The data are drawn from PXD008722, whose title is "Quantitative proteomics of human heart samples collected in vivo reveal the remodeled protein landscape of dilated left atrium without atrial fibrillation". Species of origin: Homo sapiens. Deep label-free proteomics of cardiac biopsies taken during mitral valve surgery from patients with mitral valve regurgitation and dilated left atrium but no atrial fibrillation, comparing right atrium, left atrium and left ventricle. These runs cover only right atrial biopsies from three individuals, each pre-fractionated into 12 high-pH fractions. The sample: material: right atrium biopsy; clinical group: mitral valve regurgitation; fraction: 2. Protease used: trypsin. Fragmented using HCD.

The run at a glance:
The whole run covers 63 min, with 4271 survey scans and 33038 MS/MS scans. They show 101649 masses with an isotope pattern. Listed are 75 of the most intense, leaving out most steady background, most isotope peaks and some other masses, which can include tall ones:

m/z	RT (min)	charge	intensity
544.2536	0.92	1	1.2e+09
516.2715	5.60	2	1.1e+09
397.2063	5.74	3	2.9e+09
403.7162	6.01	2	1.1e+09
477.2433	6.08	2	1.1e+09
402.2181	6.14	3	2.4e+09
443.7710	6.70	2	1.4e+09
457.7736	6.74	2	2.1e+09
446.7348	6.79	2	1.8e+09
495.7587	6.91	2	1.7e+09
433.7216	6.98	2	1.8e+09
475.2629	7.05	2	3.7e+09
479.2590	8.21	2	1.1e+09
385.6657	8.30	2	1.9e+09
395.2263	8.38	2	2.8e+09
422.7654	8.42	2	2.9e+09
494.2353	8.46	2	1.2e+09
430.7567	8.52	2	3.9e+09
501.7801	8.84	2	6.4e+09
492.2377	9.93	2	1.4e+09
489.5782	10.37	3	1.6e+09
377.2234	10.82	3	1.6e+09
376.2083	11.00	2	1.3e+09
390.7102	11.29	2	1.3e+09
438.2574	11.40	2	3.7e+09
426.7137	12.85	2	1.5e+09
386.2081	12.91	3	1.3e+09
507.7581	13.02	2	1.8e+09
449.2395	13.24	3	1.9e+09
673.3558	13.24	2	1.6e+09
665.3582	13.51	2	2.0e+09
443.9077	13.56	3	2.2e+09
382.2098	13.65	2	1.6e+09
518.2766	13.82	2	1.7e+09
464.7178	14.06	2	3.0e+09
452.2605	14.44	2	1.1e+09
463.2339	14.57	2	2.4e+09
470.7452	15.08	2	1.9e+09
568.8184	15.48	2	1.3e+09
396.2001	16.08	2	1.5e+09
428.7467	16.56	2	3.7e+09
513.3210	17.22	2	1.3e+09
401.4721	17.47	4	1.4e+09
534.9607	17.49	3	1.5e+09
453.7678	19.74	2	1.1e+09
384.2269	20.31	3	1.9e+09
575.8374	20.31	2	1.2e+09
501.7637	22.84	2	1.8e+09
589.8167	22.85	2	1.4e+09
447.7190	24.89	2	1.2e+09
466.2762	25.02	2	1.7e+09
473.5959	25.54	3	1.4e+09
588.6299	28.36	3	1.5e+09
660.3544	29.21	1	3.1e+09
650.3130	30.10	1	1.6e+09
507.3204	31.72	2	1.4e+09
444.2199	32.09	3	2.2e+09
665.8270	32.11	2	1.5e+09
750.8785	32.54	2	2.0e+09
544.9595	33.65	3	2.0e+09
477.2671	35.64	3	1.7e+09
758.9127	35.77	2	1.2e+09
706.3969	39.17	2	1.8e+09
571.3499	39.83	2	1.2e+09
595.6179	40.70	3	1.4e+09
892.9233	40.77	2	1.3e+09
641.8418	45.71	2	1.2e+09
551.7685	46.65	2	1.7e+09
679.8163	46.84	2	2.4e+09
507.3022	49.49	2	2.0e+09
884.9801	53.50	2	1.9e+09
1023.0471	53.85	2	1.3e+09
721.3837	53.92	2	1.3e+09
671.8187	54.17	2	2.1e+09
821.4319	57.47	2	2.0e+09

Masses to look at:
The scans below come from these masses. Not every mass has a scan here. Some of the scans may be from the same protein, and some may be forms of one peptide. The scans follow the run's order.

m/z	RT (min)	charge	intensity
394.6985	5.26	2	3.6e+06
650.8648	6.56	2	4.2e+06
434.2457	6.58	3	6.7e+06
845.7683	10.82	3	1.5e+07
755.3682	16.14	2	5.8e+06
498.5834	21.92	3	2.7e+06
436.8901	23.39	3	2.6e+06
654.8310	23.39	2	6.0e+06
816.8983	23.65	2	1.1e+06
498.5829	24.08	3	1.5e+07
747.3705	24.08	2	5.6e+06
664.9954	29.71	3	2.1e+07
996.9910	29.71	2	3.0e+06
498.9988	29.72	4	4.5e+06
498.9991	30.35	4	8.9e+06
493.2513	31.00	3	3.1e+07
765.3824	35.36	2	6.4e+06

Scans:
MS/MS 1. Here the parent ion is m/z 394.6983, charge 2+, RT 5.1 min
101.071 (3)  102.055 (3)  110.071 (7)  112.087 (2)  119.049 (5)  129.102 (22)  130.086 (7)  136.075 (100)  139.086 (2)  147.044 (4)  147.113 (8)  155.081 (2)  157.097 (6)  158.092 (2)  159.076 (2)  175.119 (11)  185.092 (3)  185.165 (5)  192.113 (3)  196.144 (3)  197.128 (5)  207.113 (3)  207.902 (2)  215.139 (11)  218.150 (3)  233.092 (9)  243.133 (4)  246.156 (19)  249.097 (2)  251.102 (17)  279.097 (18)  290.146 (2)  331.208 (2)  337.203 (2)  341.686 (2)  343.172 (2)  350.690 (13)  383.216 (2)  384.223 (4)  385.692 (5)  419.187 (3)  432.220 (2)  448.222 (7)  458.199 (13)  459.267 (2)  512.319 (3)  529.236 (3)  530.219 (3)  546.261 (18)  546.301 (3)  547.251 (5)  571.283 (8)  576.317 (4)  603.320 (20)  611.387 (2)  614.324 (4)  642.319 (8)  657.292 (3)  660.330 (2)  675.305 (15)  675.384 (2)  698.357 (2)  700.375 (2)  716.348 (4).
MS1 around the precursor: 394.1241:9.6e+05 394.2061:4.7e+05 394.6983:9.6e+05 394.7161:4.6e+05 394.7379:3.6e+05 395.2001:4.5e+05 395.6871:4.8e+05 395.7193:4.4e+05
Best candidate: IENADAR
Confidence in the match: high, 98%
Protein: Laminin subunit alpha-2 (LAMA2, P24043)
Peak labels:
| m/z | ion |
|---|---|
| 102.055 | imm(E) |
| 112.087 | imm(R-NH3) |
| 158.092 | y1-NH3 |
| 175.119 | y1 |
| 215.139 | a2 |
| 243.133 | b2 |
| 246.156 | y2 |
| 343.172 | y3-H2O |
| 385.692 | precursor-H2O++ |
| 432.220 | y4 |
| 529.236 | y5-NH3 |
| 546.261 | y5 |
| 657.292 | y6-H2O |
| 675.305 | y6 |

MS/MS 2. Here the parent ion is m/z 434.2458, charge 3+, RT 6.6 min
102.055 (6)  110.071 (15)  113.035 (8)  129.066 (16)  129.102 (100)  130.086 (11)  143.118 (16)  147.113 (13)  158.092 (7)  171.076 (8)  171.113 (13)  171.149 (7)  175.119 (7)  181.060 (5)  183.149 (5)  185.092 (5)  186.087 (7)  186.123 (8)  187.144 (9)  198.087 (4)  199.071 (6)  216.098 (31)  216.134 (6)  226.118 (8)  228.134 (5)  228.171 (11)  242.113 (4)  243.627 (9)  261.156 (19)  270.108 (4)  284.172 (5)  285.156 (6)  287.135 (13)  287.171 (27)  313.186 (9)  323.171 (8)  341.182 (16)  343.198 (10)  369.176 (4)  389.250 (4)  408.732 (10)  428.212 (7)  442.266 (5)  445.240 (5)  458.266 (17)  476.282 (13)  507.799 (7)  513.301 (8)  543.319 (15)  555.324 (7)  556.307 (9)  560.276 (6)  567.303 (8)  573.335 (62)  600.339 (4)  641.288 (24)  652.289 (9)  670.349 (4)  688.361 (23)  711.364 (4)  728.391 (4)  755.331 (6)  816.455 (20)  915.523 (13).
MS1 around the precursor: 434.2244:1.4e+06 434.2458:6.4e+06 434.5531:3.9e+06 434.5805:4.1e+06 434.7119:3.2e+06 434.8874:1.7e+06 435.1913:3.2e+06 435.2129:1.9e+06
Best candidate: TNAVVKDPSKNK
Confidence in the match: high, 99%
Protein: Laminin subunit alpha-2 (LAMA2, P24043)
Peak labels:
| m/z | ion |
|---|---|
| 129.102 | y1-H2O |
| 130.086 | y1-NH3 |
| 143.118 | internal AV-CO |
| 147.113 | y1 |
| 158.092 | internal NA-CO |
| 171.113 | internal AV |
| 185.092 | internal PS |
| 186.087 | internal NA |
| 198.087 | b2-H2O |
| 199.071 | b2-NH3 |
| 216.098 | b2 |
| 216.134 | internal SK |
| 228.171 | internal VK |
| 261.156 | y2 |
| 270.108 | b3-NH3 |
| 285.156 | internal NAV |
| 287.135 | b3 |
| 287.171 | y5++ |
| 313.186 | internal PSK |
| 341.182 | internal KDP |
| 343.198 | internal VKD |
| 369.176 | b4-NH3 |
| 389.250 | y3 |
| 408.732 | y7++ |
| 428.212 | internal KDPS |
| 442.266 | internal VVKD |
| 458.266 | y8++ |
| 476.282 | y4 |
| 507.799 | y9++ |
| 543.319 | y10++ |
| 555.324 | y5-H2O |
| 556.307 | y5-NH3 |
| 573.335 | y5 |
| 600.339 | y11++ |
| 670.349 | y6-H2O |
| 688.361 | y6 |
| 711.364 | b7-NH3 |
| 728.391 | b7 |
| 816.455 | y7 |
| 915.523 | y8 |

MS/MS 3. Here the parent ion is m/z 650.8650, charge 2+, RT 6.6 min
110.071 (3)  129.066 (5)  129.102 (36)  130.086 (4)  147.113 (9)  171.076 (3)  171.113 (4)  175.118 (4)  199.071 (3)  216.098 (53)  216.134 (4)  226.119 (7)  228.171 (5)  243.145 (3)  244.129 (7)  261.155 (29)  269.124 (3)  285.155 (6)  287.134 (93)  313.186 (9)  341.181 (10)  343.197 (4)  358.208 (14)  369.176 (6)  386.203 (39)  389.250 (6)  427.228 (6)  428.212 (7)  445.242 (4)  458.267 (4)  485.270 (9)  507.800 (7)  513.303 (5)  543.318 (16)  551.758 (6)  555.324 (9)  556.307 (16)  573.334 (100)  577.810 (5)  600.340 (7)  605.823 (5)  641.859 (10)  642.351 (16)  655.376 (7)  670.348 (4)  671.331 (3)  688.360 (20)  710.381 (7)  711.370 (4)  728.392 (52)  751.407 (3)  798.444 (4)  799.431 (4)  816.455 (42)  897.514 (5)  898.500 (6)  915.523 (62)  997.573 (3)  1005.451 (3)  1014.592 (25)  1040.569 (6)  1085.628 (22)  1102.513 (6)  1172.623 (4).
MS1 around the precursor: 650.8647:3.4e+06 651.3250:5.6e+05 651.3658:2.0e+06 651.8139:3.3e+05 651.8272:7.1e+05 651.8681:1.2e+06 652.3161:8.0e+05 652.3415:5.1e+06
Same neutral mass as scan 2, in a different charge state and at about the same time. Shared peaks include scan 2's y5, y6, y7, y8, y8++, y9++, y10++ and y11++.
Best candidate: TNAVVKDPSKNK
Confidence in the match: high, 99%
Protein: Laminin subunit alpha-2 (LAMA2, P24043)
Peak labels:
| m/z | ion |
|---|---|
| 129.102 | y1-H2O |
| 130.086 | y1-NH3 |
| 147.113 | y1 |
| 171.113 | internal AV |
| 199.071 | b2-NH3 |
| 216.098 | b2 |
| 216.134 | internal SK |
| 228.171 | internal VK |
| 243.145 | y2-H2O |
| 244.129 | y2-NH3 |
| 261.155 | y2 |
| 269.124 | b3-H2O |
| 285.155 | internal NAV |
| 287.134 | b3 |
| 313.186 | internal PSK |
| 341.181 | internal KDP |
| 343.197 | internal VKD |
| 358.208 | a4 |
| 369.176 | b4-NH3 |
| 386.203 | b4 |
| 389.250 | y3 |
| 427.228 | internal PSKN |
| 428.212 | internal KDPS |
| 458.267 | y8++ |
| 485.270 | b5 |
| 507.800 | y9++ |
| 543.318 | y10++ |
| 555.324 | y5-H2O |
| 556.307 | y5-NH3 |
| 573.334 | y5 |
| 577.810 | b11++ |
| 600.340 | y11++ |
| 641.859 | precursor-H2O++ |
| 642.351 | precursor-NH3++ |
| 670.348 | y6-H2O |
| 671.331 | y6-NH3 |
| 688.360 | y6 |
| 710.381 | b7-H2O |
| 711.370 | b7-NH3 |
| 728.392 | b7 |
| 798.444 | y7-H2O |
| 799.431 | y7-NH3 |
| 816.455 | y7 |
| 897.514 | y8-H2O |
| 898.500 | y8-NH3 |
| 915.523 | y8 |
| 997.573 | y9-NH3 |
| 1014.592 | y9 |
| 1040.569 | b10 |
| 1085.628 | y10 |

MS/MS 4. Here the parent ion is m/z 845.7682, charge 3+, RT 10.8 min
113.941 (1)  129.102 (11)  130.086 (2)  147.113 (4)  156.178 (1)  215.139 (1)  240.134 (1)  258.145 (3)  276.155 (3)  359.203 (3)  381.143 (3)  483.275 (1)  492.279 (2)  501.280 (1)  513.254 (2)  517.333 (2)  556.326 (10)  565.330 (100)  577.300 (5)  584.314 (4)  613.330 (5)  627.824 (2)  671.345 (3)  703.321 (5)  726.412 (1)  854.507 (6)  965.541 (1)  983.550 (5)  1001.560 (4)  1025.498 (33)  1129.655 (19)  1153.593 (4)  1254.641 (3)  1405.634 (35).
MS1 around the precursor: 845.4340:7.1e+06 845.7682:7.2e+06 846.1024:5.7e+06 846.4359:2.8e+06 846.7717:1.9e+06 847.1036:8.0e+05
Best candidate: SSDLKRINGFC(cam)TKPQESPGAPSR at M+3
Confidence in the match: fairly high, 85%
Other candidates: SSDLKRIN(deam)GFC(cam)TKPQESPGAPSR at M+2, very low, 5%
A deamidated peptide is hard to tell from a heavier isotope of the unmodified one.
Protein: Protein FAM162A (FAM162A, Q96A26)
Peak labels (best match):
| m/z | ion |
|---|---|
| 359.203 | y3 |
| 513.254 | y10++ |
| 577.300 | y11++ |
| 584.314 | y6 |
| 627.824 | y12++ |
| 671.345 | y7 |
| 1025.498 | y10 |
| 1153.593 | y11 |
| 1254.641 | y12 |

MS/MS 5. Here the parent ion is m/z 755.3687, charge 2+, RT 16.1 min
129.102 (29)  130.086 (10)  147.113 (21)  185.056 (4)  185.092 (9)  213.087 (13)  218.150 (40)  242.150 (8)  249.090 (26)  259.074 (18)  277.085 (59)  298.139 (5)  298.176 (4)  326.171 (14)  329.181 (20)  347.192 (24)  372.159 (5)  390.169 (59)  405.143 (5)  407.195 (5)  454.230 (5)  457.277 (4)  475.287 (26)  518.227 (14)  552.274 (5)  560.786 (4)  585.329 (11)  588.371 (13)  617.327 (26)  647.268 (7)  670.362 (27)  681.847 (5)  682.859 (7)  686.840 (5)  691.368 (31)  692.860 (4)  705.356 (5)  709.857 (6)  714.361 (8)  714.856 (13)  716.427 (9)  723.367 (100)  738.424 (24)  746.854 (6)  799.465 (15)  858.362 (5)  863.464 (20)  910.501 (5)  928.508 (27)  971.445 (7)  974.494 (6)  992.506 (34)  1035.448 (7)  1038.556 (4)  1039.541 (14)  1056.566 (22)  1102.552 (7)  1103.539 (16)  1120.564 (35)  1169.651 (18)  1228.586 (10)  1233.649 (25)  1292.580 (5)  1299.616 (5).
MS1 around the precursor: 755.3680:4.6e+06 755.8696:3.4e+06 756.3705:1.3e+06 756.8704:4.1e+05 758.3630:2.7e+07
Best candidate: M(ox)ELQEM(ox)QLKEAK
Confidence in the match: low, 50%
Other candidates: M(ox)EIQEM(ox)QLKEAK, low, 50%
These differ only by I and L, which have the same mass.
Protein: Tropomyosin beta chain (TPM2, P07951) (or a close relative)
Peak labels (best match):
| m/z | ion |
|---|---|
| 129.102 | y1-H2O |
| 130.086 | y1-NH3 |
| 147.113 | y1 |
| 213.087 | b2-CH4SO |
| 218.150 | y2 |
| 242.150 | internal LQ |
| 249.090 | a2 |
| 259.074 | b2-H2O |
| 277.085 | b2 |
| 326.171 | b3-CH4SO |
| 329.181 | y3-H2O |
| 347.192 | y3 |
| 372.159 | b3-H2O |
| 390.169 | b3 |
| 405.143 | internal QEM(ox) |
| 454.230 | b4-CH4SO |
| 457.277 | y4-H2O |
| 475.287 | y4 |
| 518.227 | b4 |
| 552.274 | y9-NH3++ |
| 560.786 | y9++ |
| 585.329 | y10-CH4SO++ |
| 588.371 | y5 |
| 617.327 | y10++ |
| 647.268 | b5 |
| 681.847 | y11++ |
| 716.427 | y6 |
| 723.367 | precursor-CH4SO++ |
| 746.854 | precursor-NH3++ |
| 799.465 | y7-CH4SO |
| 858.362 | b7-CH4SO |
| 863.464 | y7 |
| 928.508 | y8-CH4SO |
| 971.445 | b8-CH4SO |
| 974.494 | y8-H2O |
| 992.506 | y8 |
| 1035.448 | b8 |
| 1056.566 | y9-CH4SO |
| 1102.552 | y9-H2O |
| 1103.539 | y9-NH3 |
| 1120.564 | y9 |
| 1169.651 | y10-CH4SO |
| 1228.586 | b10-CH4SO |
| 1233.649 | y10 |
| 1292.580 | b10 |
| 1299.616 | b11-CH4SO |

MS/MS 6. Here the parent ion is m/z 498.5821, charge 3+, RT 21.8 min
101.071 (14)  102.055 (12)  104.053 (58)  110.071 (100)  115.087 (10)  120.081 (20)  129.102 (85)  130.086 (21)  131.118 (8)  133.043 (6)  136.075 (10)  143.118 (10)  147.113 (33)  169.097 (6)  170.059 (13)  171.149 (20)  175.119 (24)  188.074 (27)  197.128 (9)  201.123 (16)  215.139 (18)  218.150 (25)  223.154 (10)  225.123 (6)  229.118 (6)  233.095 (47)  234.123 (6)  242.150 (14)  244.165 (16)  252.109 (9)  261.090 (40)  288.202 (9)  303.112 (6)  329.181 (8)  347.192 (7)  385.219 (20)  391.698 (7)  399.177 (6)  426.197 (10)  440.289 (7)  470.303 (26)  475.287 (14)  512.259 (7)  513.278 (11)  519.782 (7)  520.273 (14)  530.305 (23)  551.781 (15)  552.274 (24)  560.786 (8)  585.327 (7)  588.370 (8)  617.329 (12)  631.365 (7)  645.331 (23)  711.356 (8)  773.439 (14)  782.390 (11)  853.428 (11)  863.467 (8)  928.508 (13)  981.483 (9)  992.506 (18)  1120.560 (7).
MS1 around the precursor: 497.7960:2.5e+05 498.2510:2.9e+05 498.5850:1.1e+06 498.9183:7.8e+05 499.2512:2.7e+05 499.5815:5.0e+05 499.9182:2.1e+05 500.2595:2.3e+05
Best candidate: MELQEM(ox)QLKEAK
Confidence in the match: low, 50%
Other candidates: MEIQEM(ox)QLKEAK, low, 50%
These differ only by I and L, which have the same mass.
Protein: Tropomyosin beta chain (TPM2, P07951) (or a close relative)
Peak labels (best match):
| m/z | ion |
|---|---|
| 101.071 | imm(Q) |
| 102.055 | imm(E) |
| 104.053 | imm(M) |
| 129.102 | y1-H2O |
| 130.086 | y1-NH3 |
| 147.113 | y1 |
| 201.123 | y2-NH3 |
| 218.150 | y2 |
| 233.095 | a2 |
| 261.090 | b2 |
| 329.181 | y3-H2O |
| 347.192 | y3 |
| 475.287 | y4 |
| 551.781 | y9-H2O++ |
| 552.274 | y9-NH3++ |
| 560.786 | y9++ |
| 585.327 | y10-CH4SO++ |
| 588.370 | y5 |
| 617.329 | y10++ |
| 863.467 | y7 |
| 928.508 | y8-CH4SO |
| 992.506 | y8 |
| 1120.560 | y9 |

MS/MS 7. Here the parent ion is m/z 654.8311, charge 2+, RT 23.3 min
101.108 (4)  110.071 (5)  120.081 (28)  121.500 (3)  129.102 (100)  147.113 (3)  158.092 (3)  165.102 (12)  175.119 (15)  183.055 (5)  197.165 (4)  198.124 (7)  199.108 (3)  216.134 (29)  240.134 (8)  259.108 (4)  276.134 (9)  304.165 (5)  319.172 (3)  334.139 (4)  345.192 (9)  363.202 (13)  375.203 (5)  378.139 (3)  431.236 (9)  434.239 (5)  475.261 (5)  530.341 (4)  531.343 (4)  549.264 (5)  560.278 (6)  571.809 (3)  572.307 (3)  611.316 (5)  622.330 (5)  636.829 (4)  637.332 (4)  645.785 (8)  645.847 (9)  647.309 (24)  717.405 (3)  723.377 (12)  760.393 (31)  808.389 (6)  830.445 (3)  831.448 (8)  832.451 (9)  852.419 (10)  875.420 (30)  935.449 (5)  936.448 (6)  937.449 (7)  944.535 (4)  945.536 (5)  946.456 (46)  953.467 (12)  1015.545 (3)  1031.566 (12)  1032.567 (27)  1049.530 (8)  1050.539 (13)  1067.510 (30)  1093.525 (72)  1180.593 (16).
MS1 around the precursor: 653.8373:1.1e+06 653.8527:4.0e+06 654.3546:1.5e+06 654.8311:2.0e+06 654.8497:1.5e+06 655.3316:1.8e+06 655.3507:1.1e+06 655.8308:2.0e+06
Best candidate: SKFADLSEAANR
Confidence in the match: high, 99%
Protein: Vimentin (VIM, P08670)
Peak labels:
| m/z | ion |
|---|---|
| 101.108 | imm(K) |
| 120.081 | imm(F) |
| 158.092 | y1-NH3 |
| 175.119 | y1 |
| 198.124 | b2-H2O |
| 199.108 | b2-NH3 |
| 216.134 | b2 |
| 334.139 | internal FAD |
| 345.192 | b3-H2O |
| 363.202 | b3 |
| 431.236 | y4 |
| 434.239 | b4 |
| 549.264 | b5 |
| 560.278 | y5 |
| 611.316 | y11++ |
| 647.309 | y6 |
| 760.393 | y7 |
| 875.420 | y8 |
| 946.456 | y9 |
| 1093.525 | y10 |

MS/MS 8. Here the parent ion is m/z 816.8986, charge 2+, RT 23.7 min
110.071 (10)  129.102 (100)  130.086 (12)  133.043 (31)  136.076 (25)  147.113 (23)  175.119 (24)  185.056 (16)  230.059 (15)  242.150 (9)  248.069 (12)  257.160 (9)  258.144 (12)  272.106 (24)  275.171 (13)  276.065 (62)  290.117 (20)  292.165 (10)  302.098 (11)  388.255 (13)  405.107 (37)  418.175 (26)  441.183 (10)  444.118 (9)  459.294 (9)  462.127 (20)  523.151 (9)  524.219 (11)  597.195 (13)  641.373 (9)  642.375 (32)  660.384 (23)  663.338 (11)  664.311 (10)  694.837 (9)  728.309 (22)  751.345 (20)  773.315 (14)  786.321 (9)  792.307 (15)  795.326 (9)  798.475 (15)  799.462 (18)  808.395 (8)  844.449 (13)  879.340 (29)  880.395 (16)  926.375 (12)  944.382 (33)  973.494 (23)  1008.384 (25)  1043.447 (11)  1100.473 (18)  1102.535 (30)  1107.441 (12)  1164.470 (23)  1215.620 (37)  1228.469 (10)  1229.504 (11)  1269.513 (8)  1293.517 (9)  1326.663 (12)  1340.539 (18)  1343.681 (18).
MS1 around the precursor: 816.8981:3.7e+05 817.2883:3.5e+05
Best candidate: no reliable match

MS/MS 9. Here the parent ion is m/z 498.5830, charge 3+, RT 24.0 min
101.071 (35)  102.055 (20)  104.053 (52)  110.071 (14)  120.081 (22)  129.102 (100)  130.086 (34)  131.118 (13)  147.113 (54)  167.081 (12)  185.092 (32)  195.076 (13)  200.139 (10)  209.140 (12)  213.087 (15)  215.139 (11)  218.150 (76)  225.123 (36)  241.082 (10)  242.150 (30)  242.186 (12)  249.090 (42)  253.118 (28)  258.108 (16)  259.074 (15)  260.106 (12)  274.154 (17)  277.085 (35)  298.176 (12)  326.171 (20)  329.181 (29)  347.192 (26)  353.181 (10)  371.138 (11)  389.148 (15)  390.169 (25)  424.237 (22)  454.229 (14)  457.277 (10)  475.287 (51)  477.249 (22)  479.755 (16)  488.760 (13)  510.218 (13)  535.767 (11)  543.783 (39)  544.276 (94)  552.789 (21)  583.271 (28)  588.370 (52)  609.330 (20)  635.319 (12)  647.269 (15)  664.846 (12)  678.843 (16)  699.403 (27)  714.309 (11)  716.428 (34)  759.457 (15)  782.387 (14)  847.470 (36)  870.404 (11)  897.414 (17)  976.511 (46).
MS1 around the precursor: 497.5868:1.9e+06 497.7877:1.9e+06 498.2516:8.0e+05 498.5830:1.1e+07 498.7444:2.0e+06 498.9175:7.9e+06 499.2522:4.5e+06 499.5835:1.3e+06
Best candidate: M(ox)ELQEMQLKEAK
Confidence in the match: low, 50%
Other candidates: M(ox)EIQEMQLKEAK, low, 50%
These differ only by I and L, which have the same mass.
Protein: Tropomyosin beta chain (TPM2, P07951) (or a close relative)
Peak labels (best match):
| m/z | ion |
|---|---|
| 101.071 | imm(Q) |
| 102.055 | imm(E) |
| 104.053 | imm(M) |
| 129.102 | y1-H2O |
| 130.086 | y1-NH3 |
| 147.113 | y1 |
| 200.139 | y2-H2O |
| 213.087 | b2-CH4SO |
| 218.150 | y2 |
| 242.150 | internal LQ |
| 242.186 | internal LK |
| 249.090 | a2 |
| 258.108 | internal QE |
| 259.074 | b2-H2O |
| 260.106 | internal MQ |
| 277.085 | b2 |
| 326.171 | b3-CH4SO |
| 329.181 | y3-H2O |
| 347.192 | y3 |
| 371.138 | internal QEM-H2O |
| 389.148 | internal QEM |
| 390.169 | b3 |
| 424.237 | y7++ |
| 454.229 | b4-CH4SO |
| 457.277 | y4-H2O |
| 475.287 | y4 |
| 477.249 | precursor-CH4SO+++ |
| 479.755 | y8-H2O++ |
| 488.760 | y8++ |
| 543.783 | y9-H2O++ |
| 544.276 | y9-NH3++ |
| 552.789 | y9++ |
| 583.271 | b5-CH4SO |
| 588.370 | y5 |
| 609.330 | y10++ |
| 647.269 | b5 |
| 664.846 | y11-H2O++ |
| 699.403 | y6-NH3 |
| 714.309 | b6-CH4SO |
| 716.428 | y6 |
| 847.470 | y7 |
| 976.511 | y8 |

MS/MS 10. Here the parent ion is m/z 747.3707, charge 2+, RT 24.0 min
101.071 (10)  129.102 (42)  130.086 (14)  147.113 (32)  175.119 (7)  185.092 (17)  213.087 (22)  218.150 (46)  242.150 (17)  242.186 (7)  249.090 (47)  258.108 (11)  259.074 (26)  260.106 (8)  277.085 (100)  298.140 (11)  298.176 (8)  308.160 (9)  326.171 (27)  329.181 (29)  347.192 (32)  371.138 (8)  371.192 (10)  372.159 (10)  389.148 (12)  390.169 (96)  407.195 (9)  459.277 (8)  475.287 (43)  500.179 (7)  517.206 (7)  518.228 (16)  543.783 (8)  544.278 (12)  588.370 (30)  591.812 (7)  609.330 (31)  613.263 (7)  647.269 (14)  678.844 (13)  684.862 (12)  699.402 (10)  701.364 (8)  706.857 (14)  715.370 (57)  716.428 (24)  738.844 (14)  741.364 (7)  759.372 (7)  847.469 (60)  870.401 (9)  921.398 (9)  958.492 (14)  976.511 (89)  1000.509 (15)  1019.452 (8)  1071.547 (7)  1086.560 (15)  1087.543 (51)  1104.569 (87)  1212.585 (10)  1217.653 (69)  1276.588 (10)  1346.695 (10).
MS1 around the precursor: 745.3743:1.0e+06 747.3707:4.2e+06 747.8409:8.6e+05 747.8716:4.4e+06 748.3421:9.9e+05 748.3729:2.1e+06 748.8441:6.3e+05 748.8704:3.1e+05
Best candidate: M(ox)ELQEMQLKEAK
Confidence in the match: low, 50%
Other candidates: M(ox)EIQEMQLKEAK, low, 50%
These differ only by I and L, which have the same mass.
Protein: Tropomyosin beta chain (TPM2, P07951) (or a close relative)
Peak labels (best match):
| m/z | ion |
|---|---|
| 101.071 | imm(Q) |
| 129.102 | y1-H2O |
| 130.086 | y1-NH3 |
| 147.113 | y1 |
| 213.087 | b2-CH4SO |
| 218.150 | y2 |
| 242.150 | internal LQ |
| 242.186 | internal LK |
| 249.090 | a2 |
| 258.108 | internal QE |
| 259.074 | b2-H2O |
| 260.106 | internal MQ |
| 277.085 | b2 |
| 326.171 | b3-CH4SO |
| 329.181 | y3-H2O |
| 347.192 | y3 |
| 371.138 | internal QEM-H2O |
| 371.192 | internal ELQ |
| 372.159 | b3-H2O |
| 389.148 | internal QEM |
| 390.169 | b3 |
| 475.287 | y4 |
| 517.206 | internal QEMQ |
| 518.228 | b4 |
| 543.783 | y9-H2O++ |
| 544.278 | y9-NH3++ |
| 588.370 | y5 |
| 609.330 | y10++ |
| 647.269 | b5 |
| 699.402 | y6-NH3 |
| 715.370 | precursor-CH4SO++ |
| 716.428 | y6 |
| 847.469 | y7 |
| 976.511 | y8 |
| 1019.452 | b8 |
| 1086.560 | y9-H2O |
| 1087.543 | y9-NH3 |
| 1104.569 | y9 |
| 1212.585 | b10-CH4SO |
| 1217.653 | y10 |
| 1276.588 | b10 |
| 1346.695 | y11 |

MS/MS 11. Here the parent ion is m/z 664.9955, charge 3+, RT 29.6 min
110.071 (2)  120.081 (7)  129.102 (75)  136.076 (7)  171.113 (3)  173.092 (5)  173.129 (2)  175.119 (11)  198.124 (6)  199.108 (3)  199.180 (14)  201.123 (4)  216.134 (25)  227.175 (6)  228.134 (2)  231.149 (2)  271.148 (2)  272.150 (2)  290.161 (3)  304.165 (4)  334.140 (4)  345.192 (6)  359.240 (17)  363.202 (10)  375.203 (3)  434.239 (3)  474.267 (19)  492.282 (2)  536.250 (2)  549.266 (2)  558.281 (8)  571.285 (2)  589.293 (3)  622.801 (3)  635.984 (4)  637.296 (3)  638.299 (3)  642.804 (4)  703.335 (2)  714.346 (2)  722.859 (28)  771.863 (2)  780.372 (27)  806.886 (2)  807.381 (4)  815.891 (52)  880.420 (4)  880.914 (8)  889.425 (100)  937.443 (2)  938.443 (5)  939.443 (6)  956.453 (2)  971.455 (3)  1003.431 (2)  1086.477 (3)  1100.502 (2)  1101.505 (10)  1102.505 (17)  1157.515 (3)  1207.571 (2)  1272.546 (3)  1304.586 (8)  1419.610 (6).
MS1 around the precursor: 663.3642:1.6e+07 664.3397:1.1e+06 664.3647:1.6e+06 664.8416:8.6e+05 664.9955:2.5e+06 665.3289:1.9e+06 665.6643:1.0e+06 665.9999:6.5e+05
Relative to scan 7, this peptide measures about 684.32 Da heavier. Shared peaks include scan 7's b2, b3, b4, b5 and y1.
Best candidate: SKFADLSEAANRNN(deam)DALR
Confidence in the match: fairly high, 95%
Protein: Vimentin (VIM, P08670)
Peak labels:
| m/z | ion |
|---|---|
| 120.081 | imm(F) |
| 173.129 | internal LS-CO |
| 175.119 | y1 |
| 198.124 | b2-H2O |
| 199.108 | b2-NH3 |
| 201.123 | internal LS |
| 216.134 | b2 |
| 334.140 | internal FAD |
| 345.192 | b3-H2O |
| 359.240 | y3 |
| 363.202 | b3 |
| 434.239 | b4 |
| 474.267 | y4 |
| 549.266 | b5 |
| 558.281 | y10++ |
| 571.285 | y5-H2O |
| 589.293 | y5 |
| 622.801 | y11++ |
| 635.984 | y17+++ |
| 703.335 | y6 |
| 714.346 | y13-NH3++ |
| 722.859 | y13++ |
| 771.863 | y14-NH3++ |
| 780.372 | y14++ |
| 806.886 | y15-H2O++ |
| 807.381 | y15-NH3++ |
| 815.891 | y15++ |
| 880.420 | y16-H2O++ |
| 880.914 | y16-NH3++ |
| 889.425 | y16++ |
| 956.453 | y8-NH3 |

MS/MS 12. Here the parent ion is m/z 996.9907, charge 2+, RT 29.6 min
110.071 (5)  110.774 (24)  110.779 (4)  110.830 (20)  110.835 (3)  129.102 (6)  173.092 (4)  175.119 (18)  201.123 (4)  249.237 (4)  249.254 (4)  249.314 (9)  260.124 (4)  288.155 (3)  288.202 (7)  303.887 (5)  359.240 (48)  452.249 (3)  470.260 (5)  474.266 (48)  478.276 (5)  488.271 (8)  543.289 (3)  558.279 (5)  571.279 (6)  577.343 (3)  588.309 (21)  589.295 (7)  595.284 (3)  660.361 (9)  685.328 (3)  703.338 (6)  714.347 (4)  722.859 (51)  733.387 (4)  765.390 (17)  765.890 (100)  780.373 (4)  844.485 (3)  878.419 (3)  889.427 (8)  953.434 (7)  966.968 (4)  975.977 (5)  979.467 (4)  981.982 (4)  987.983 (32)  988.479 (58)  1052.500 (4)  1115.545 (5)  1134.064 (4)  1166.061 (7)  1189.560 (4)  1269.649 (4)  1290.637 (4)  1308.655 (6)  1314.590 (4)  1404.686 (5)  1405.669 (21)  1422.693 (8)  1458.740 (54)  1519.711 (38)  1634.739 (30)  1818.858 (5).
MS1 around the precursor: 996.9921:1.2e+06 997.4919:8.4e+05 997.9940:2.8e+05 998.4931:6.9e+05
Same neutral mass as scan 11, in a different charge state and at about the same time. Shared peaks include scan 11's y3, y4, y5, y6, y10++, y13++, y14++ and y16++.
Best candidate: SKFADLSEAANRNN(deam)DALR
Confidence in the match: medium, 65%
Other candidates: SKFADLSEAANRN(deam)NDALR, very low, 30%
Same sequence; the site is what is uncertain.
Protein: Vimentin (VIM, P08670)
Peak labels (best match):
| m/z | ion |
|---|---|
| 175.119 | y1 |
| 201.123 | internal LS |
| 288.202 | y2 |
| 359.240 | y3 |
| 474.266 | y4 |
| 558.279 | y10++ |
| 571.279 | y5-H2O |
| 589.295 | y5 |
| 685.328 | y6-H2O |
| 703.338 | y6 |
| 714.347 | y13-NH3++ |
| 722.859 | y13++ |
| 780.373 | y14++ |
| 878.419 | b8 |
| 889.427 | y16++ |
| 987.983 | precursor-H2O++ |
| 988.479 | precursor-NH3++ |
| 1115.545 | y10 |
| 1290.637 | b12 |
| 1314.590 | y12-NH3 |
| 1404.686 | b13 |
| 1519.711 | b14 |
| 1634.739 | b15 |
| 1818.858 | b17 |

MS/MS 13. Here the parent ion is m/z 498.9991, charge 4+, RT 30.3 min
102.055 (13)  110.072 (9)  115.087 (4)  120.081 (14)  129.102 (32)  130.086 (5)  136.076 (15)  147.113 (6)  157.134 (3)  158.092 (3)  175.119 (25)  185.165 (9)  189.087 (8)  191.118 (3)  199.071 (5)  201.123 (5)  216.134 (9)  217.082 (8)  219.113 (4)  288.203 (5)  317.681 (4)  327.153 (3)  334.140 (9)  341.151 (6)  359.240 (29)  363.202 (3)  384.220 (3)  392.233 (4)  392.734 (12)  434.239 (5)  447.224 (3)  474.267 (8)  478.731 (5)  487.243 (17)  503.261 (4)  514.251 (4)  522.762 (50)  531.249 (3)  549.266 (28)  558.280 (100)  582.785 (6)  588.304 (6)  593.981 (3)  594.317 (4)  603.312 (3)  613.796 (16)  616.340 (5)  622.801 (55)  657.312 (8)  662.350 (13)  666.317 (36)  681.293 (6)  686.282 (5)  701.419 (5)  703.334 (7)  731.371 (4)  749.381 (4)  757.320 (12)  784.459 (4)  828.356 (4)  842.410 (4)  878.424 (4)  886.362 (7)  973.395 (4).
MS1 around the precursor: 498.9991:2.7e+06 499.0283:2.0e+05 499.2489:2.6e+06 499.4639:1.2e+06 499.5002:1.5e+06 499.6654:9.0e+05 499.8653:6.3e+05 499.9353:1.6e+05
The same neutral mass as scan 11, in a different charge state. A modification may sit on another residue here, which would move the fragments between the two sites. Shared peaks include scan 11's b4, b5, y1, y3, y4, y6, y10++ and y11++.
Best candidate: SKFADLSEAANRN(deam)NDALR
Confidence in the match: medium, 80%
Other candidates: SKFADLSEAANRNN(deam)DALR, very low, 15%
Same sequence; the site is what is uncertain.
Protein: Vimentin (VIM, P08670)
Peak labels (best match):
| m/z | ion |
|---|---|
| 102.055 | imm(E) |
| 120.081 | imm(F) |
| 158.092 | y1-NH3 |
| 175.119 | y1 |
| 189.087 | internal SE-CO |
| 191.118 | internal FA-CO |
| 199.071 | internal SE-H2O |
| 201.123 | internal LS |
| 216.134 | b2 |
| 217.082 | internal SE |
| 219.113 | internal FA |
| 288.203 | y2 |
| 334.140 | internal FAD |
| 359.240 | y3 |
| 363.202 | b3 |
| 434.239 | b4 |
| 447.224 | internal FADL |
| 474.267 | y4 |
| 478.731 | y8-NH3++ |
| 487.243 | y8++ |
| 514.251 | y9-NH3++ |
| 522.762 | y9++ |
| 549.266 | b5 |
| 558.280 | y10++ |
| 588.304 | y5 |
| 613.796 | y11-H2O++ |
| 622.801 | y11++ |
| 657.312 | y12-H2O++ |
| 662.350 | b6 |
| 666.317 | y12++ |
| 703.334 | y6 |
| 731.371 | b7-H2O |
| 749.381 | b7 |
| 842.410 | y7-NH3 |
| 878.424 | b8 |

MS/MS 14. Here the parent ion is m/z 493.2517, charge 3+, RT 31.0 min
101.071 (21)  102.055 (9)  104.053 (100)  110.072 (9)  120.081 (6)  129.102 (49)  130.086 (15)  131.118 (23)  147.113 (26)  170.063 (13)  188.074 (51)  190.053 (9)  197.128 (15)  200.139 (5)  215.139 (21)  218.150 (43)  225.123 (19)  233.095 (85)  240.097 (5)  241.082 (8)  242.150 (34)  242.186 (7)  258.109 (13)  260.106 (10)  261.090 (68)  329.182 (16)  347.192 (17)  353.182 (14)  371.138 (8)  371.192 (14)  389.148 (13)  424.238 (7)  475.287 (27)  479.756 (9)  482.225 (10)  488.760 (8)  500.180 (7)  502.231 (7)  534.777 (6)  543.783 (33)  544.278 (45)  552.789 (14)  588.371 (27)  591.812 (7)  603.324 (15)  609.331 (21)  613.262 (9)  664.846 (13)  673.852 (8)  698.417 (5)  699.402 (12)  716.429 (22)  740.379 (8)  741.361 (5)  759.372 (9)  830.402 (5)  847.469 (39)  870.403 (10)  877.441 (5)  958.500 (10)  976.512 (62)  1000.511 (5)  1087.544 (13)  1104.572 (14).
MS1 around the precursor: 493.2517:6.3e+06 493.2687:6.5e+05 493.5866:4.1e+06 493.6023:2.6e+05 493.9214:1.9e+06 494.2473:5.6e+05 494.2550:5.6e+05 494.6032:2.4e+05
Best candidate: MELQEMQLKEAK
Confidence in the match: low, 50%
Other candidates: MEIQEMQLKEAK, low, 50%
These differ only by I and L, which have the same mass.
Protein: Tropomyosin beta chain (TPM2, P07951) (or a close relative)
Peak labels (best match):
| m/z | ion |
|---|---|
| 101.071 | imm(Q) |
| 102.055 | imm(E) |
| 104.053 | imm(M) |
| 129.102 | y1-H2O |
| 130.086 | y1-NH3 |
| 147.113 | y1 |
| 200.139 | y2-H2O |
| 218.150 | y2 |
| 233.095 | a2 |
| 240.097 | internal QE-H2O |
| 242.150 | internal LQ |
| 242.186 | internal LK |
| 258.109 | internal QE |
| 260.106 | internal MQ |
| 261.090 | b2 |
| 329.182 | y3-H2O |
| 347.192 | y3 |
| 353.182 | internal ELQ-H2O |
| 371.138 | internal QEM-H2O |
| 371.192 | internal ELQ |
| 389.148 | internal QEM |
| 424.238 | y7++ |
| 475.287 | y4 |
| 479.756 | y8-H2O++ |
| 488.760 | y8++ |
| 502.231 | b4 |
| 543.783 | y9-H2O++ |
| 544.278 | y9-NH3++ |
| 552.789 | y9++ |
| 588.371 | y5 |
| 609.331 | y10++ |
| 613.262 | b5-H2O |
| 664.846 | y11-H2O++ |
| 673.852 | y11++ |
| 698.417 | y6-H2O |
| 699.402 | y6-NH3 |
| 716.429 | y6 |
| 847.469 | y7 |
| 958.500 | y8-H2O |
| 976.512 | y8 |
| 1087.544 | y9-NH3 |
| 1104.572 | y9 |

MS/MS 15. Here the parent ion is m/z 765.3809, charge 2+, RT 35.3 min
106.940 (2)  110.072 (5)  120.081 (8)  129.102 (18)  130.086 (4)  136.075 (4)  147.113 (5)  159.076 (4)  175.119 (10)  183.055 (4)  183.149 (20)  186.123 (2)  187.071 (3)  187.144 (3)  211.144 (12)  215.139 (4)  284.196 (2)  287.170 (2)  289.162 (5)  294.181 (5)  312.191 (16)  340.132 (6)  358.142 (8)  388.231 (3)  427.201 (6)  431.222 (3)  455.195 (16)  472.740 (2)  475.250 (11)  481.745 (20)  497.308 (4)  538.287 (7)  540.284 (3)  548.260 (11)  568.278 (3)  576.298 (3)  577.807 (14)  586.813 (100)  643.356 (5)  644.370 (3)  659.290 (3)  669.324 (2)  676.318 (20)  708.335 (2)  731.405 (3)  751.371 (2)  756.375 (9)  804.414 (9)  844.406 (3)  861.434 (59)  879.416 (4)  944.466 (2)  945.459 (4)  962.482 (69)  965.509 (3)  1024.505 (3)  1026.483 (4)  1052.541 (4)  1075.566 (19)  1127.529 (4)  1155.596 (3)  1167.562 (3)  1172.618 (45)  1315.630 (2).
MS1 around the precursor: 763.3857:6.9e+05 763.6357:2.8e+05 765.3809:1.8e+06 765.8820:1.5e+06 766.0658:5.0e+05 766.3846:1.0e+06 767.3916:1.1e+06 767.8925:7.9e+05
Best candidate: C(pyrocam)TLPLTGKQC(cam)VNR
Confidence in the match: medium, 75%
Protein: Succinyl-CoA:3-ketoacid coenzyme A transferase 1, mitochondrial (OXCT1, P55809), if the peptide is right
Peak labels:
| m/z | ion |
|---|---|
| 159.076 | internal TG |
| 175.119 | y1 |
| 183.149 | internal LP-CO |
| 186.123 | internal GK |
| 187.144 | internal TL-CO |
| 211.144 | internal LP |
| 215.139 | internal TL |
| 287.170 | internal TGK |
| 289.162 | y2 |
| 294.181 | internal TLP-H2O |
| 312.191 | internal TLP |
| 340.132 | b3-H2O |
| 358.142 | b3 |
| 388.231 | y3 |
| 427.201 | a4 |
| 431.222 | y7++ |
| 455.195 | b4 |
| 472.740 | y8-H2O++ |
| 481.745 | y8++ |
| 497.308 | internal PLTGK |
| 538.287 | y9++ |
| 540.284 | a5 |
| 548.260 | y4 |
| 568.278 | b5 |
| 577.807 | y10-H2O++ |
| 586.813 | y10++ |
| 643.356 | y11++ |
| 659.290 | y5-NH3 |
| 669.324 | b6 |
| 676.318 | y5 |
| 708.335 | b7-H2O |
| 756.375 | precursor-H2O++ |
| 804.414 | y6 |
| 844.406 | y7-NH3 |
| 861.434 | y7 |
| 944.466 | y8-H2O |
| 945.459 | y8-NH3 |
| 962.482 | y8 |
| 1075.566 | y9 |
| 1155.596 | y10-NH3 |
| 1172.618 | y10 |

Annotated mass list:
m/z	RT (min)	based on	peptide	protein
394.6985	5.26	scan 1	IENADAR	LAMA2
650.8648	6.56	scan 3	TNAVVKDPSKNK	LAMA2
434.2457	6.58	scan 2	TNAVVKDPSKNK	LAMA2
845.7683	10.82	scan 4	SSDLKRINGFC(cam)TKPQESPGAPSR at M+3	FAM162A
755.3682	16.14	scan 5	M(ox)ELQEM(ox)QLKEAK (I or L uncertain)	TPM2 (or a close relative)
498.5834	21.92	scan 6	MELQEM(ox)QLKEAK (I or L uncertain)	TPM2 (or a close relative)
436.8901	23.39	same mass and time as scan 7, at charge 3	SKFADLSEAANR	VIM
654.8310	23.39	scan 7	SKFADLSEAANR	VIM
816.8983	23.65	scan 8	unlabelled	-
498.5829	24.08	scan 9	M(ox)ELQEMQLKEAK (I or L uncertain)	TPM2 (or a close relative)
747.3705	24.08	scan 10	M(ox)ELQEMQLKEAK (I or L uncertain)	TPM2 (or a close relative)
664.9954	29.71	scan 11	SKFADLSEAANRNN(deam)DALR	VIM
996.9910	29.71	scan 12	SKFADLSEAANRNN(deam)DALR (site uncertain)	VIM
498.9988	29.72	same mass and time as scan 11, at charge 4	SKFADLSEAANRNN(deam)DALR	VIM
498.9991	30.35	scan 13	SKFADLSEAANRN(deam)NDALR (site uncertain)	VIM
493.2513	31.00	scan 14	MELQEMQLKEAK (I or L uncertain)	TPM2 (or a close relative)
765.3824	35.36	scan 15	C(pyrocam)TLPLTGKQC(cam)VNR (uncertain)	OXCT1, if the peptide is right

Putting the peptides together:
- Scans 1, 2 and 3: 2 peptides of Laminin subunit alpha-2 (LAMA2, P24043). These scans cover residues 2002-2008 and 2079-2090 of its 3122 residues.
- Scans 7, 11, 12 and 13: 2 peptides of Vimentin (VIM, P08670). These scans cover residues 293-310 of its 466 residues.